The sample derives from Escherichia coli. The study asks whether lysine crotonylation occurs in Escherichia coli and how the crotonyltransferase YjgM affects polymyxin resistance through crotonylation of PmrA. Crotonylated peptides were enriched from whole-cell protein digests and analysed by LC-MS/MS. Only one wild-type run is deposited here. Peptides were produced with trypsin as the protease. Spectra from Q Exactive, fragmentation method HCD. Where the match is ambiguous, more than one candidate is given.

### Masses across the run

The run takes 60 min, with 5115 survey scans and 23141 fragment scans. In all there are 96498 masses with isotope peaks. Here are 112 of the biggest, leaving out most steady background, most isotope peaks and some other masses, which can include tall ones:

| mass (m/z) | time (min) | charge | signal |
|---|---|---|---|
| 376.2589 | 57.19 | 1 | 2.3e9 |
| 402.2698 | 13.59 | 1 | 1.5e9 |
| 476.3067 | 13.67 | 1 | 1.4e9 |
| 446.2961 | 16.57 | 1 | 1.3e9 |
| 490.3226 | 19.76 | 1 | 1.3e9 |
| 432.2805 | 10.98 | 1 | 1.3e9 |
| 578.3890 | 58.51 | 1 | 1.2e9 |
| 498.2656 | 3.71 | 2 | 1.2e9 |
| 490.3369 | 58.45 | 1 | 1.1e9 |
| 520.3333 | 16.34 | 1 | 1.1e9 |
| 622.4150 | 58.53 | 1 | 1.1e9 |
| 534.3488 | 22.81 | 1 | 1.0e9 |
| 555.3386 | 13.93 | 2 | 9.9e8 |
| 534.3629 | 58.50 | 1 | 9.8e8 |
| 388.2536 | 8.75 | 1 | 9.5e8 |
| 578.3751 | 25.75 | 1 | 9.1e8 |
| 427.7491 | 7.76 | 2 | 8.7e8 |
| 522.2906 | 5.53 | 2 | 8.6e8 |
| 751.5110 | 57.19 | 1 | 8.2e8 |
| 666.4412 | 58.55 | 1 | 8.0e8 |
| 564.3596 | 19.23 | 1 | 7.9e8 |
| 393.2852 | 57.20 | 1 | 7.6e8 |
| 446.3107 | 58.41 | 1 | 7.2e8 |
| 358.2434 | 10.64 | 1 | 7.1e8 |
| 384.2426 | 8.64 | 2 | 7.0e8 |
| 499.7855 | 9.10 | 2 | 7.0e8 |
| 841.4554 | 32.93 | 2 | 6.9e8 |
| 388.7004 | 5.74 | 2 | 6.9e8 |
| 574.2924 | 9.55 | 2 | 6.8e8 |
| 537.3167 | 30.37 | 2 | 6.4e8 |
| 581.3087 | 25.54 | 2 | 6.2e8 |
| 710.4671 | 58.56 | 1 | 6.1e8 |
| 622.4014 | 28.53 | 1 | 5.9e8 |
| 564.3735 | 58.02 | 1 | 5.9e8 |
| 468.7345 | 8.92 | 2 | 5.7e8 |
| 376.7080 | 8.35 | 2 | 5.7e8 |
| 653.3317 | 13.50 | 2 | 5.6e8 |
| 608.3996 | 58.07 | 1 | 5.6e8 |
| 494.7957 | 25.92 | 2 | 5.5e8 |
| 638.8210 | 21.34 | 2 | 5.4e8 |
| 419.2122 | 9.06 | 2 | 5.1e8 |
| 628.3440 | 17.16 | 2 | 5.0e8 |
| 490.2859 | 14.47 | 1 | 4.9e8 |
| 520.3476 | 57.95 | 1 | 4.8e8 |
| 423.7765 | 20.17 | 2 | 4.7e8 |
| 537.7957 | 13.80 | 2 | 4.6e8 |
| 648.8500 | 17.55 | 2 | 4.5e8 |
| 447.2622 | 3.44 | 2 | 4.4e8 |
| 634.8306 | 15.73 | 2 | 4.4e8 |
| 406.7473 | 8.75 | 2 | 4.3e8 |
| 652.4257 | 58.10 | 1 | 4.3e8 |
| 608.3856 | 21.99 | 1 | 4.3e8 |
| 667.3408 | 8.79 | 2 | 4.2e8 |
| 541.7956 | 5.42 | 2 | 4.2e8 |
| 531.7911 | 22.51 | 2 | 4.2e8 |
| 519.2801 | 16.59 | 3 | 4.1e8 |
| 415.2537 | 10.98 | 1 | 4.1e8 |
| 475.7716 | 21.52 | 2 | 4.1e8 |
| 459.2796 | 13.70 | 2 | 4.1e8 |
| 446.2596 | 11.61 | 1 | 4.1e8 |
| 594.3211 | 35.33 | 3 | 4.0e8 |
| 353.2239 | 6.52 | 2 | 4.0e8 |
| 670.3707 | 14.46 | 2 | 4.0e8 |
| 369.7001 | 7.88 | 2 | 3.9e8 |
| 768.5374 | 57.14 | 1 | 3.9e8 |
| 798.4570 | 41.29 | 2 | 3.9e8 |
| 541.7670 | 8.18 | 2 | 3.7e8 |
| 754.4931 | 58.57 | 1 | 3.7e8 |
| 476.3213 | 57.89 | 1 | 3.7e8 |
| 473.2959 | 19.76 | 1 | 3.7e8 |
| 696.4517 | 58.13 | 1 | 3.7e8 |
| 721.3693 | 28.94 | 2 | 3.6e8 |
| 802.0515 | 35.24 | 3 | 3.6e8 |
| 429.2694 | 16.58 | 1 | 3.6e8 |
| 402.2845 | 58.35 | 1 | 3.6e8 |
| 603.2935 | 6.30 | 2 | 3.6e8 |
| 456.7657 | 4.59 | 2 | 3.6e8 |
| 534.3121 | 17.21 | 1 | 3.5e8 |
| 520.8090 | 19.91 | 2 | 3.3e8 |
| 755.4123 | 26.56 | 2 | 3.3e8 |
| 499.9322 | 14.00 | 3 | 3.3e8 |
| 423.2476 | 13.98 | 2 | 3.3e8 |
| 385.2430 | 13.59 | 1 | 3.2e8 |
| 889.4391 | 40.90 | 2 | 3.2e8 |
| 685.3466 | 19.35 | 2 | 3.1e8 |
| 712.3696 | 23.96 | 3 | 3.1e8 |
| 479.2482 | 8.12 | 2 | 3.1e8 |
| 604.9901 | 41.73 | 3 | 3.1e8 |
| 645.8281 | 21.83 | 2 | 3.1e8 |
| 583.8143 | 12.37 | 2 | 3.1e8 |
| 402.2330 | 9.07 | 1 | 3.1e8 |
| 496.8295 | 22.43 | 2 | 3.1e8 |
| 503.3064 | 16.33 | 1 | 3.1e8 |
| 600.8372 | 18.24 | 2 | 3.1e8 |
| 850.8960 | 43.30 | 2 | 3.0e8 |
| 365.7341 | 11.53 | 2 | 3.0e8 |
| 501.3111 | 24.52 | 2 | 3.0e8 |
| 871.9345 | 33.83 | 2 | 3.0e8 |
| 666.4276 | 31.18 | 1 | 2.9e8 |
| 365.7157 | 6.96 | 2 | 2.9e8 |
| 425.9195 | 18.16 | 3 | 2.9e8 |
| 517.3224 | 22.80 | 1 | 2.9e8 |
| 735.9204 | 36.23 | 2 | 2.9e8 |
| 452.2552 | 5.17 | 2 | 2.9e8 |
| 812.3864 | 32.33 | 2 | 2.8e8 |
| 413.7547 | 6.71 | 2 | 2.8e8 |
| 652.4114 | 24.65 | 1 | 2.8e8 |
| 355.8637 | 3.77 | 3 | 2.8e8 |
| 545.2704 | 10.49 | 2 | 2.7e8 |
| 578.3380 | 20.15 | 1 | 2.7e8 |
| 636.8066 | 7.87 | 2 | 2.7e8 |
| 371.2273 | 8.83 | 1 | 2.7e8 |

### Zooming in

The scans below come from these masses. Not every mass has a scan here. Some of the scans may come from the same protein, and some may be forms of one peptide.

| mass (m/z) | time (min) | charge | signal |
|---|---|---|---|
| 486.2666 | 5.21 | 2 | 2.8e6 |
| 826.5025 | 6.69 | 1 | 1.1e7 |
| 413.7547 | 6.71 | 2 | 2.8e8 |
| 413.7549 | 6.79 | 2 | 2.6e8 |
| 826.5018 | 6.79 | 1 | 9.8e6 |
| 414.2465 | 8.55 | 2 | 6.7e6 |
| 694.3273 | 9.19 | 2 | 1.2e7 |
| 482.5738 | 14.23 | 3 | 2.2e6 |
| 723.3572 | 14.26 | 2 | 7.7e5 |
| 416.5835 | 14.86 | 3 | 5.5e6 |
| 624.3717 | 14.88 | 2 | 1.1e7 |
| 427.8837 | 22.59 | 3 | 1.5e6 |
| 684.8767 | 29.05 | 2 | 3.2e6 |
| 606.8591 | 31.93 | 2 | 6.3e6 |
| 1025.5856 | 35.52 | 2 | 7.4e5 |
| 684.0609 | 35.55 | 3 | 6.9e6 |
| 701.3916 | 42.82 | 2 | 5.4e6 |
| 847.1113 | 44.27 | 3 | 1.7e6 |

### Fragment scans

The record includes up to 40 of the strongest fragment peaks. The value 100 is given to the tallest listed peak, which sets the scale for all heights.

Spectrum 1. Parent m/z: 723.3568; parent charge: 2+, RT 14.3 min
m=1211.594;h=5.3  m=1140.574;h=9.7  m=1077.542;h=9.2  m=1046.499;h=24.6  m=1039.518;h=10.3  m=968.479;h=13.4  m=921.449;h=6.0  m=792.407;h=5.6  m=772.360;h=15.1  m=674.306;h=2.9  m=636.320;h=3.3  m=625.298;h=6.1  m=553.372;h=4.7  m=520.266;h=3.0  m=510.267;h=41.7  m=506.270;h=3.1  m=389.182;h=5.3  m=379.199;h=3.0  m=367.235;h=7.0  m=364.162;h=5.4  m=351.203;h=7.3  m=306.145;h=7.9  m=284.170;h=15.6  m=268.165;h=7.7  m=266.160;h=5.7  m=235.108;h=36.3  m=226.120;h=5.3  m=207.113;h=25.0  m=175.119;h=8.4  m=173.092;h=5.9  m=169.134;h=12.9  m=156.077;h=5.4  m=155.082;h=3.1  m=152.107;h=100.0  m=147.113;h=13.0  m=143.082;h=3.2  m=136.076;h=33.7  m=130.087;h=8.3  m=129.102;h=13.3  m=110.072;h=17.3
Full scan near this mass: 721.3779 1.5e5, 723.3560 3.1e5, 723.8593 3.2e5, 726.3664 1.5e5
Labelled peaks: imm H 110.072 | y1-H2O 129.102 | y1-NH3 130.087 | imm Y 136.076 | internal-AA 143.082 | y1 147.113 | internal-AT-H2O 155.082 | internal-AT 173.092 | a2 207.113 | b2 235.108 | y2-H2O 266.160 | internal-AK(cr) 268.165 | y2 284.170 | b3 306.145 | internal-PEH 364.162 | b4-H2O 389.182 | y4 510.267 | y8++ 520.266 | y5 625.298 | y6 772.360 | y7 968.479 | y8 1039.518 | y9 1140.574 | y10 1211.594
Likeliest peptide: YAATAK(cr)FDPEHK
Estimated confidence: high, 99%

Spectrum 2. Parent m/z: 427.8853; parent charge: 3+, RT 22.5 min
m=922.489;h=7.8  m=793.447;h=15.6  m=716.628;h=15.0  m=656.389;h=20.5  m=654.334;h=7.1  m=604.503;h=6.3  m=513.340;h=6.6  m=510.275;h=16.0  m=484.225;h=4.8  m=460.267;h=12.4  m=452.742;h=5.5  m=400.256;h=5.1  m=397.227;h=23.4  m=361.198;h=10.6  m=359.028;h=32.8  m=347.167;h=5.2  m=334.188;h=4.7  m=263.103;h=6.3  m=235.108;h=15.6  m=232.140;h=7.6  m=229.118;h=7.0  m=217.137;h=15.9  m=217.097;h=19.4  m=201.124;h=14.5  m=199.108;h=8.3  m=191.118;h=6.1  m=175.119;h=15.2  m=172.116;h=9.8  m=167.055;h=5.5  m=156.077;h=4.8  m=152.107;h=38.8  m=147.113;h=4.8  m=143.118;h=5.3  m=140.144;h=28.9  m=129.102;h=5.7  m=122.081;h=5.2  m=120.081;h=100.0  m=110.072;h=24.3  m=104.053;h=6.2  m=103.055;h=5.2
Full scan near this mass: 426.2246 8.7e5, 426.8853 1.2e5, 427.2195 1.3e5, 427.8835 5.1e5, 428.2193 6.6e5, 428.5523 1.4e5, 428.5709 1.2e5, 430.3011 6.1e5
Labelled peaks: imm H 110.072 | imm F 120.081 | y1 175.119 | a2 235.108 | b2 263.103 | internal-HK(cr) 334.188 | y2 361.198 | y5++ 397.227 | y6-H2O++ 452.742 | y3 460.267 | y7++ 510.275 | y4 656.389 | y5 793.447 | y6 922.489
Likeliest peptide: FDPEHK(cr)VWR
Estimated confidence: high, 99%

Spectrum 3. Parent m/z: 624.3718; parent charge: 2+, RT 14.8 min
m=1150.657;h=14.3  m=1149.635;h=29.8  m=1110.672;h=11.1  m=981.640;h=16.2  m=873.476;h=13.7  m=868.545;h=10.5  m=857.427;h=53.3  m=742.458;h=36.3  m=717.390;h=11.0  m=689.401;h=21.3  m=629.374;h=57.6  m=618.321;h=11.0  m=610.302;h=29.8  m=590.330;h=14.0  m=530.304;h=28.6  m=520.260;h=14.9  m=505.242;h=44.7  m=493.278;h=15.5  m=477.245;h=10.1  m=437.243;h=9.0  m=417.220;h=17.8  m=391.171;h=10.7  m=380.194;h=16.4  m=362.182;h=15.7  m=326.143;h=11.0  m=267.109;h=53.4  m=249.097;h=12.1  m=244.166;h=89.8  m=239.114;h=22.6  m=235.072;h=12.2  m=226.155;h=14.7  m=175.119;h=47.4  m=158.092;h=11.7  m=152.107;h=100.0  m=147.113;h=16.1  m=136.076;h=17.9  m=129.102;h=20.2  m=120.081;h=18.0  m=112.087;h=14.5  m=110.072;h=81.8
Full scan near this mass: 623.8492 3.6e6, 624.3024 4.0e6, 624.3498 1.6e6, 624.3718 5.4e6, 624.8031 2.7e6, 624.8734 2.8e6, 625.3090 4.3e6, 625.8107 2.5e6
Labelled peaks: imm H 110.072 | y1-H2O 129.102 | y1 147.113 | y2-H2O 226.155 | a2 239.114 | y2 244.166 | b2-H2O 249.097 | b2 267.109 | b3-H2O 362.182 | b3 380.194 | b7-H2O++ 437.243 | b4 493.278 | b5 689.401 | y7 868.545 | b7-H2O 873.476 | y8 981.640 | y9 1110.672
Likeliest peptide: HEIIK(cr)TTLPK
Estimated confidence: high, 99%

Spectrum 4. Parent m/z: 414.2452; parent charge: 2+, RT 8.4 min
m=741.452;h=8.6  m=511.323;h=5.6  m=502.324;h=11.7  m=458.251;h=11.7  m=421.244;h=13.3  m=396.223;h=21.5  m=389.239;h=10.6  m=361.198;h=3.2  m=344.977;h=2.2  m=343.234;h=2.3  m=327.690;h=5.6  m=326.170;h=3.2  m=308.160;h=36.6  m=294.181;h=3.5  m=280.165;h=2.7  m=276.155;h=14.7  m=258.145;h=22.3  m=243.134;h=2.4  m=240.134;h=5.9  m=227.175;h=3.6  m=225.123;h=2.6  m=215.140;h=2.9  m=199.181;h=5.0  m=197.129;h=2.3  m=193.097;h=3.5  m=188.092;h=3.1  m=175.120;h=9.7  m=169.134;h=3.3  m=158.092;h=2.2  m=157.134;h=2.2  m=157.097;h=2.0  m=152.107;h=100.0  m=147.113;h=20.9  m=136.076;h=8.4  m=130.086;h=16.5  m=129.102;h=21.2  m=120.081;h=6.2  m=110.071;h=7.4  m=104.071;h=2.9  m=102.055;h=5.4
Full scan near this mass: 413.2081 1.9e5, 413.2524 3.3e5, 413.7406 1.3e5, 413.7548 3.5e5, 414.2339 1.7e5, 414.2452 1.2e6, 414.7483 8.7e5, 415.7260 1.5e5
Labelled peaks: imm E 102.055 | y1-H2O 129.102 | y1-NH3 130.086 | y1 147.113 | a2 197.129 | b2 225.123 | y2-H2O 258.145 | y2 276.155 | b3-H2O 308.160 | b3 326.170 | y3 389.239 | b4-H2O 421.244 | y4 502.324
Likeliest peptide: (pyro)-QLTLLEK
Estimated confidence: low, 40%
Alternatives: (pyro)-QLLTLEK [very low, 25%]
The order of two neighbouring residues is in doubt.

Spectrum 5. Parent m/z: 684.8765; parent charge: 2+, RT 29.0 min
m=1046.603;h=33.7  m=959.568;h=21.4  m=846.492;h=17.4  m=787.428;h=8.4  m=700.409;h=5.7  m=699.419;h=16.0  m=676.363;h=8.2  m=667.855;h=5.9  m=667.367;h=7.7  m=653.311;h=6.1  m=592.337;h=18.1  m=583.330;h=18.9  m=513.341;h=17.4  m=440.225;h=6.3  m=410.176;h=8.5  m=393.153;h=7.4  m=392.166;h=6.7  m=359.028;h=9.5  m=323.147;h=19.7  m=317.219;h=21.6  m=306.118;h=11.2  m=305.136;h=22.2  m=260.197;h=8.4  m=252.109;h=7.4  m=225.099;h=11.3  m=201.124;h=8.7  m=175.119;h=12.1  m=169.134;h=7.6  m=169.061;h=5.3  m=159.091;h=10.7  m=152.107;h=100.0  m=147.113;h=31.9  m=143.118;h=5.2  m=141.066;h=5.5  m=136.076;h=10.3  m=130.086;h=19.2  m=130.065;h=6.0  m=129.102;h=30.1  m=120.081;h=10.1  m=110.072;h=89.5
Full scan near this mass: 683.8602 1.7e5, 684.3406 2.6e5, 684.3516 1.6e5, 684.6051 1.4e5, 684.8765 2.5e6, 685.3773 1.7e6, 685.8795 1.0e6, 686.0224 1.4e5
Labelled peaks: no ion series assigned
Likeliest peptide: no peptide assigned

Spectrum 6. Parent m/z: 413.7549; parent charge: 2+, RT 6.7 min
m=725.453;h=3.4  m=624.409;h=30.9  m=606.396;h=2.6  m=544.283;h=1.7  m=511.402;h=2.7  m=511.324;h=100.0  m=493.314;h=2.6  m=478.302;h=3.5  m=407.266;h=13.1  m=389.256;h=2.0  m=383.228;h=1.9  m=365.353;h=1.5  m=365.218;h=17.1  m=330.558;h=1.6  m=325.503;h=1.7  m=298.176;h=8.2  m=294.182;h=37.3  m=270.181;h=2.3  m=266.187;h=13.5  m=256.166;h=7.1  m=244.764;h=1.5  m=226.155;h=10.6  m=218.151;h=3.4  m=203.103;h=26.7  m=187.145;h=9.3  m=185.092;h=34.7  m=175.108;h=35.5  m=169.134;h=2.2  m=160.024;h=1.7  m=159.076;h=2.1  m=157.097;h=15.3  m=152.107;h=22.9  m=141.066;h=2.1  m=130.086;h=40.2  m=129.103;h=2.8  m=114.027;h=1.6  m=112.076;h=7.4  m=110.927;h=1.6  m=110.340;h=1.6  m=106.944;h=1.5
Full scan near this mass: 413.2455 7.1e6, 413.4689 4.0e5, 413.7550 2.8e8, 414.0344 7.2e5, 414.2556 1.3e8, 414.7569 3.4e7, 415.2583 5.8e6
Labelled peaks: y1-H2O 129.103 | y1-NH3 130.086 | a2 175.108 | b2-H2O 185.092 | b2 203.103 | y2 218.151 | y4++ 256.166 | internal-PK(cr)-CO 266.187 | internal-PK(cr) 294.182 | b3-H2O 298.176 | internal-PK(cr)A 365.218 | internal-LPK(cr) 407.266 | internal-LPK(cr)A 478.302 | y4-H2O 493.314 | y4 511.324 | y5 624.409 | y6 725.453
Likeliest peptide: TTLPK(cr)AK
Estimated confidence: high, 98%

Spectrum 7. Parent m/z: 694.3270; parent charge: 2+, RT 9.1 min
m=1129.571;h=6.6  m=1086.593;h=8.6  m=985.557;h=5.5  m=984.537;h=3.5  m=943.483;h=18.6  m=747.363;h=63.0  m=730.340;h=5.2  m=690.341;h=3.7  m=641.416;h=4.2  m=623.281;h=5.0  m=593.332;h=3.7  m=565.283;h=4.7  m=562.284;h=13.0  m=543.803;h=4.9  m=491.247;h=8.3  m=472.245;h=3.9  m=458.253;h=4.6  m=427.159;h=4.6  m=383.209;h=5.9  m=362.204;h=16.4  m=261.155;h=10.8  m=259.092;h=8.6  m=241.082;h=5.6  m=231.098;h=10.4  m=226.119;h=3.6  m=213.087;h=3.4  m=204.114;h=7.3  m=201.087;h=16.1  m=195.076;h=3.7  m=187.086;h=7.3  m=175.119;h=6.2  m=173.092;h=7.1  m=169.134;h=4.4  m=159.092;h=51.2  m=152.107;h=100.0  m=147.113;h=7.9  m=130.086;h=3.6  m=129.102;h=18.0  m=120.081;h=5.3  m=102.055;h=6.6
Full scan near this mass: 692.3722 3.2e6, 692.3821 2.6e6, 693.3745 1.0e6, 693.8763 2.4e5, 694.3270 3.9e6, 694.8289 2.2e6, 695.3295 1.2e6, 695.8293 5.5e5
Labelled peaks: a1 102.055 | y1-H2O 129.102 | y1-NH3 130.086 | y1 147.113 | imm W 159.092 | internal-AE-CO 173.092 | internal-AE 201.087 | a2 231.098 | b2-H2O 241.082 | b2 259.092 | y2 261.155 | y3 362.204 | internal-WK(cr) 383.209 | b3-H2O 427.159 | y8++ 472.245 | y4 491.247 | y5 562.284 | y9++ 565.283 | b4-H2O 623.281 | y6 690.341 | y7-NH3 730.340 | y7 747.363 | y8 943.483 | y9 1129.571
Likeliest peptide: EEWK(cr)GQAETNK
Estimated confidence: high, 99%

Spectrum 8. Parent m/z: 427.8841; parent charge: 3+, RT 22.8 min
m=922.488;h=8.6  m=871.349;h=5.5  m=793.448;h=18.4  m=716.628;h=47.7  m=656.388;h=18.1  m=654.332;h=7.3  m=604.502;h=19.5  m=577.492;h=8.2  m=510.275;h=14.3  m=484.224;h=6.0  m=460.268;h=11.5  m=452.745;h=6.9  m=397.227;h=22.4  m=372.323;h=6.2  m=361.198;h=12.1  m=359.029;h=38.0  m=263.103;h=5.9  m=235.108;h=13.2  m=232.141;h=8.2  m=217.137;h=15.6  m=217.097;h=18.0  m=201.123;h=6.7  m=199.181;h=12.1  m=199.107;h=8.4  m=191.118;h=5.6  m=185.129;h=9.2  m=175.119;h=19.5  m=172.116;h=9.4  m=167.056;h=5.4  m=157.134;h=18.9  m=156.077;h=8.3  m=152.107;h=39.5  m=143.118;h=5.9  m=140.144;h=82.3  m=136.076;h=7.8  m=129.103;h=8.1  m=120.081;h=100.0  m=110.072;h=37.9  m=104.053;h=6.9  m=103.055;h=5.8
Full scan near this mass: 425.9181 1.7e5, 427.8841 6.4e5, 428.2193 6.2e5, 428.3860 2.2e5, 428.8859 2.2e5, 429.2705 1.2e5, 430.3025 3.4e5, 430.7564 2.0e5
Same precursor as scan 2 and at about the same time. Shared peaks include that scan's y1, y2, y3, y4, y5, y5++, y6 and y7++.
Labelled peaks: imm H 110.072 | imm F 120.081 | y1 175.119 | a2 235.108 | b2 263.103 | y2 361.198 | y5++ 397.227 | y6-H2O++ 452.745 | y3 460.268 | y7++ 510.275 | y4 656.388 | y5 793.448 | y6 922.488
Likeliest peptide: FDPEHK(cr)VWR
Estimated confidence: high, 99%

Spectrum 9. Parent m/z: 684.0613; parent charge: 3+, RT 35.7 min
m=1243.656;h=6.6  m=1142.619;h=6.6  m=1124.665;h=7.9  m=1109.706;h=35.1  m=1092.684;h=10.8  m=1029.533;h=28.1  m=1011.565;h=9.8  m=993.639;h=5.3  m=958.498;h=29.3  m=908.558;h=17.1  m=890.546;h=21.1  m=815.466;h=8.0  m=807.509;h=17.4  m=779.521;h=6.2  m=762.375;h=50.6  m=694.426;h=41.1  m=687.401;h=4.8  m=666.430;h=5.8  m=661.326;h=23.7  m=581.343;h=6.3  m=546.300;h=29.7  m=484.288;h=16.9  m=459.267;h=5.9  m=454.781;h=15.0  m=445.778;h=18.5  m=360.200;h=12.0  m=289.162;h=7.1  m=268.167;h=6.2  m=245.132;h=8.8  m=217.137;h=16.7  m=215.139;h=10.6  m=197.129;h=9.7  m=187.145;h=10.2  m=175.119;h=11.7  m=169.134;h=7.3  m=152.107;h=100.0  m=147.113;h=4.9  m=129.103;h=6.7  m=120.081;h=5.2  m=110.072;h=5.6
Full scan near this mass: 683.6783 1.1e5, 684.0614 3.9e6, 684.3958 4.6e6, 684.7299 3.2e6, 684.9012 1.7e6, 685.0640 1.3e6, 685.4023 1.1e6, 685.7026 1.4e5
Labelled peaks: b2-NH3++ 120.081 | y1 175.119 | internal-IT-CO 187.145 | internal-IT-H2O 197.129 | internal-IT 215.139 | internal-AK(cr) 268.167 | y2 289.162 | y3 360.200 | b8-H2O++ 445.778 | b8++ 454.781 | y4 459.267 | b4 484.288 | y5 546.300 | b5 581.343 | y6 661.326 | a6 666.430 | b6 694.426 | y7 762.375 | b7 807.509 | b8-H2O 890.546 | b8 908.558 | y8 958.498 | y9 1029.533 | b10 1092.684 | y10 1142.619 | y11 1243.656
Likeliest peptide: RVVEPLITLAK(cr)TDSVANR
Estimated confidence: high, 99%

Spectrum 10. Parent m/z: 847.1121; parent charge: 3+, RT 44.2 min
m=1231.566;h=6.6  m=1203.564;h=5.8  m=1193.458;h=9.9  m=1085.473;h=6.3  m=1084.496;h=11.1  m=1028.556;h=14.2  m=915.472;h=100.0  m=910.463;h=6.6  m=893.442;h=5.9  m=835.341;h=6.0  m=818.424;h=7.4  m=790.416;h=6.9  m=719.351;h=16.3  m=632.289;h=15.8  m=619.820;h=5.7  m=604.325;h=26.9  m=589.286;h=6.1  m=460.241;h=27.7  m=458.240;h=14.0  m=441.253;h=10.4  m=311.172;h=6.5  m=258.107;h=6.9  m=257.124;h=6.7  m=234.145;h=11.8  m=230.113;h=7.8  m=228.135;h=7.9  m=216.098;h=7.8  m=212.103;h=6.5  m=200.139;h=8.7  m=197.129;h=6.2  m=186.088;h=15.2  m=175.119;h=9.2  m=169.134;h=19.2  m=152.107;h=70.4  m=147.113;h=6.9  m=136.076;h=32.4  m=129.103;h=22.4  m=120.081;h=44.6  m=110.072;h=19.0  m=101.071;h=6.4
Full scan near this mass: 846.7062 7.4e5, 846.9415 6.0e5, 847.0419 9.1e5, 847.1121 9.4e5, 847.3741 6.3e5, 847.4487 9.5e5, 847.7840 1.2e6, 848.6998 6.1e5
Labelled peaks: imm Q 101.071 | y1 175.119 | b2 186.088 | b3 257.124 | y8++ 458.240 | y5 604.325 | b11++ 619.820 | y6 719.351 | y7 818.424 | b8-NH3 893.442 | b8 910.463 | y8 915.472 | y9 1028.556
Likeliest peptide: GQAETNK(cr)ILNTSSVIPVDGLC(cam)VR
Estimated confidence: fairly high, 90%

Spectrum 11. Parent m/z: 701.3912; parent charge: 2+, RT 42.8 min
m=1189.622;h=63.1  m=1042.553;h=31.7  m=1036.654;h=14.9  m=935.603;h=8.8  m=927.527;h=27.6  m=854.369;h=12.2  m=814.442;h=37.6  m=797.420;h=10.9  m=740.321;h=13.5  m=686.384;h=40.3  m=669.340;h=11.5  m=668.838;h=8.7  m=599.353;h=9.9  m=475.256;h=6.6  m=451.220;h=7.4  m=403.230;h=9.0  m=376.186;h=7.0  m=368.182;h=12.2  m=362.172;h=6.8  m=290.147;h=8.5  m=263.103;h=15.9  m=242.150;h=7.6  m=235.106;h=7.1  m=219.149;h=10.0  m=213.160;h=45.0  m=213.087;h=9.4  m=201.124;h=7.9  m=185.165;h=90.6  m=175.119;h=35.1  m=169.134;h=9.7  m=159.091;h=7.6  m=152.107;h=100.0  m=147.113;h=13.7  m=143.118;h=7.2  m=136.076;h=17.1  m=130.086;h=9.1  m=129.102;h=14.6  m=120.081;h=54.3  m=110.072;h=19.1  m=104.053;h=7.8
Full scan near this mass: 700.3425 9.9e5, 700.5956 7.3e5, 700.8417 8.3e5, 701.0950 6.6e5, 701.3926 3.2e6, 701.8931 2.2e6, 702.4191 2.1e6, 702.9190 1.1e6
Labelled peaks: imm F 120.081 | y1 175.119 | a2 185.165 | b2 213.160 | internal-FD-CO 235.106 | internal-LQ 242.150 | internal-FD 263.103 | y2 290.147 | internal-VFD 362.172 | internal-FDL 376.186 | y3 403.230 | b4 475.256 | y4 599.353 | y5 686.384 | y6-NH3 797.420 | y6 814.442 | y7 927.527 | y8 1042.553 | y9 1189.622
Likeliest peptide: LVFDLQSK(cr)LDR
Estimated confidence: high, 99%

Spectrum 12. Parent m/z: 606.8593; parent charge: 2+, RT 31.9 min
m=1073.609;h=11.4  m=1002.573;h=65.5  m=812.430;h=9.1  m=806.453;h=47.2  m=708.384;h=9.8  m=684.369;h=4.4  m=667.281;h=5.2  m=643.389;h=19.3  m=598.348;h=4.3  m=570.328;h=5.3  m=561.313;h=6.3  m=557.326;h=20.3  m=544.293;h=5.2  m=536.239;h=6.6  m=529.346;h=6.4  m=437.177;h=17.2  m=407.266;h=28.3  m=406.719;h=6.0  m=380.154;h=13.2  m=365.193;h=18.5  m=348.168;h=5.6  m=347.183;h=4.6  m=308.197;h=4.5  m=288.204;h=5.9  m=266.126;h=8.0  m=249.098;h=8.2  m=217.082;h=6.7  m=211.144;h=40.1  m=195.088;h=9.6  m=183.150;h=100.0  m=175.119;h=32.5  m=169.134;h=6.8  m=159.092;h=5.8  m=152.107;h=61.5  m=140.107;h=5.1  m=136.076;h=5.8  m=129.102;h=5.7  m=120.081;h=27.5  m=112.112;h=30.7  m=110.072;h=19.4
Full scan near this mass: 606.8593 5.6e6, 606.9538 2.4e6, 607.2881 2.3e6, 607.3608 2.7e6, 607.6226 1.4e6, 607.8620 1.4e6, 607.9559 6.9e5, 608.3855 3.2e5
Labelled peaks: no ion series assigned
Likeliest peptide: no peptide assigned

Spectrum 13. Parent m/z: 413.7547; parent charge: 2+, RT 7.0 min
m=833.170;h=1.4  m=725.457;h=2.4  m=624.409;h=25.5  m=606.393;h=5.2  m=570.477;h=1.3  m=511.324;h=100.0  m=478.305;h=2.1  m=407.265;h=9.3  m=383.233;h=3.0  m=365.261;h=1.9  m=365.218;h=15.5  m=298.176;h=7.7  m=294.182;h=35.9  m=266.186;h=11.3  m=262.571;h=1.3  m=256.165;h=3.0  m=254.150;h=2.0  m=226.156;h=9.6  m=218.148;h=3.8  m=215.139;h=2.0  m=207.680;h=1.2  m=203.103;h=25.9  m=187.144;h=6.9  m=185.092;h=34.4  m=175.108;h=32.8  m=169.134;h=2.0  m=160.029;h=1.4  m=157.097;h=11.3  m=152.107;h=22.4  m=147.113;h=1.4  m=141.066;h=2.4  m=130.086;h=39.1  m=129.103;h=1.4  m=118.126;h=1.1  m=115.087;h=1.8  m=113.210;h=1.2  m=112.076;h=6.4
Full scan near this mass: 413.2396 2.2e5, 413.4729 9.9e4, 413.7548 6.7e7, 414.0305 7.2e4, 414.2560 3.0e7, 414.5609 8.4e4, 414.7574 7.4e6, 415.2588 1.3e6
The same precursor as scan 6 and at about the same time. The peaks in common include that scan's b2, y2, y4, y4++, y5 and y6.
Labelled peaks: y1-H2O 129.103 | y1-NH3 130.086 | y1 147.113 | a2 175.108 | b2-H2O 185.092 | internal-TL-CO 187.144 | b2 203.103 | internal-TL 215.139 | y2 218.148 | y4++ 256.165 | internal-PK(cr)-CO 266.186 | internal-PK(cr) 294.182 | b3-H2O 298.176 | internal-PK(cr)A 365.218 | internal-LPK(cr) 407.265 | internal-LPK(cr)A 478.305 | y4 511.324 | y5 624.409 | y6 725.457
Likeliest peptide: TTLPK(cr)AK
Estimated confidence: high, 99%

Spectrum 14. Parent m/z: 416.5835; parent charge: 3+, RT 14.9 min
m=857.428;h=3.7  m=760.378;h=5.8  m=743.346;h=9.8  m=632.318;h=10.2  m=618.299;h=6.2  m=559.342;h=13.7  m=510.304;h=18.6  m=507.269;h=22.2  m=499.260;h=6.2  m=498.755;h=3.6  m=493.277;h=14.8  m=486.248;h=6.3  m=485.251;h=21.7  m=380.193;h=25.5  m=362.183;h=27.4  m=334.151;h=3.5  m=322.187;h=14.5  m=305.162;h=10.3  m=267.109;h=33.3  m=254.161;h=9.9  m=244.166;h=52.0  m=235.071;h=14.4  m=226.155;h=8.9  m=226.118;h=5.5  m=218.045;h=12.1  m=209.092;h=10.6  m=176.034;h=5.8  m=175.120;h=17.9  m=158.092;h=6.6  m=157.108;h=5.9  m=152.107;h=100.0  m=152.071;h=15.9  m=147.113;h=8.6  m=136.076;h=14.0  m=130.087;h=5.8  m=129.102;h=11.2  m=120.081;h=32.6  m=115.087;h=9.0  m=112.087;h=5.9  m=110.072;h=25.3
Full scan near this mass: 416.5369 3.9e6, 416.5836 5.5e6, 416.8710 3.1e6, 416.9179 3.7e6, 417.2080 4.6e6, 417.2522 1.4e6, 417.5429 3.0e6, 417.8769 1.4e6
Same neutral mass as scan 3, at another charge and at about the same time. Recurring here: that scan's b2, b3, b4, y1 and y2.
Labelled peaks: imm H 110.072 | y1-H2O 129.102 | y1-NH3 130.087 | y1 147.113 | y2-H2O 226.155 | y2 244.166 | b2 267.109 | b3-H2O 362.183 | b3 380.193 | b4 493.277 | y5 559.342
Likeliest peptide: HEIIK(cr)TTLPK
Estimated confidence: high, 99%

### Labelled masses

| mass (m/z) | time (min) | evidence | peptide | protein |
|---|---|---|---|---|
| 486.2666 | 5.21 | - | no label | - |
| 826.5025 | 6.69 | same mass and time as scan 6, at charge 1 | TTLPK(cr)AK | rplQ |
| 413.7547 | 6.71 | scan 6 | TTLPK(cr)AK | rplQ |
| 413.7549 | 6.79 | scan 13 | TTLPK(cr)AK | rplQ |
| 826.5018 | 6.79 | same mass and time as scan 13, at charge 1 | TTLPK(cr)AK | rplQ |
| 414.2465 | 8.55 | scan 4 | (pyro)-QLTLLEK (only a guess) | - |
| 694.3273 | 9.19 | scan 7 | EEWK(cr)GQAETNK | asd |
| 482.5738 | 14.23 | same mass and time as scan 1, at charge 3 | YAATAK(cr)FDPEHK | lptG |
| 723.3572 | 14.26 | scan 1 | YAATAK(cr)FDPEHK | lptG |
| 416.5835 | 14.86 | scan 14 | HEIIK(cr)TTLPK | rplQ |
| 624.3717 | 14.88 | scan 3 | HEIIK(cr)TTLPK | rplQ |
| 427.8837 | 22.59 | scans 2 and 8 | FDPEHK(cr)VWR | lptG |
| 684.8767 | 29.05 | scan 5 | no label | - |
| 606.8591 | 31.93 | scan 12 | no label | - |
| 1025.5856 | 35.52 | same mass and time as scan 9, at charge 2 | RVVEPLITLAK(cr)TDSVANR | rplQ |
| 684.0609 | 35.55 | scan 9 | RVVEPLITLAK(cr)TDSVANR | rplQ |
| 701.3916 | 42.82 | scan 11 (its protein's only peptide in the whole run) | LVFDLQSK(cr)LDR | mukF (rests on one peptide) |
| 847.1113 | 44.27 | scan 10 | GQAETNK(cr)ILNTSSVIPVDGLC(cam)VR | asd |

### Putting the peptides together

- Scans 1, 2 and 8: 2 peptides of Lipopolysaccharide export system permease protein LptG (lptG, P0ADC6). These scans cover residues 191-205 of its 360 residues.
- Scans 3, 6, 9, 13 and 14: 3 peptides of Large ribosomal subunit protein bL17 (rplQ, P0AG46). These scans cover residues 31-42 and 46-63 of its 127 residues.
- Scans 7 and 10: 2 peptides of Aspartate-semialdehyde dehydrogenase (asd, P0A9R0). These scans cover residues 241-267 of its 367 residues.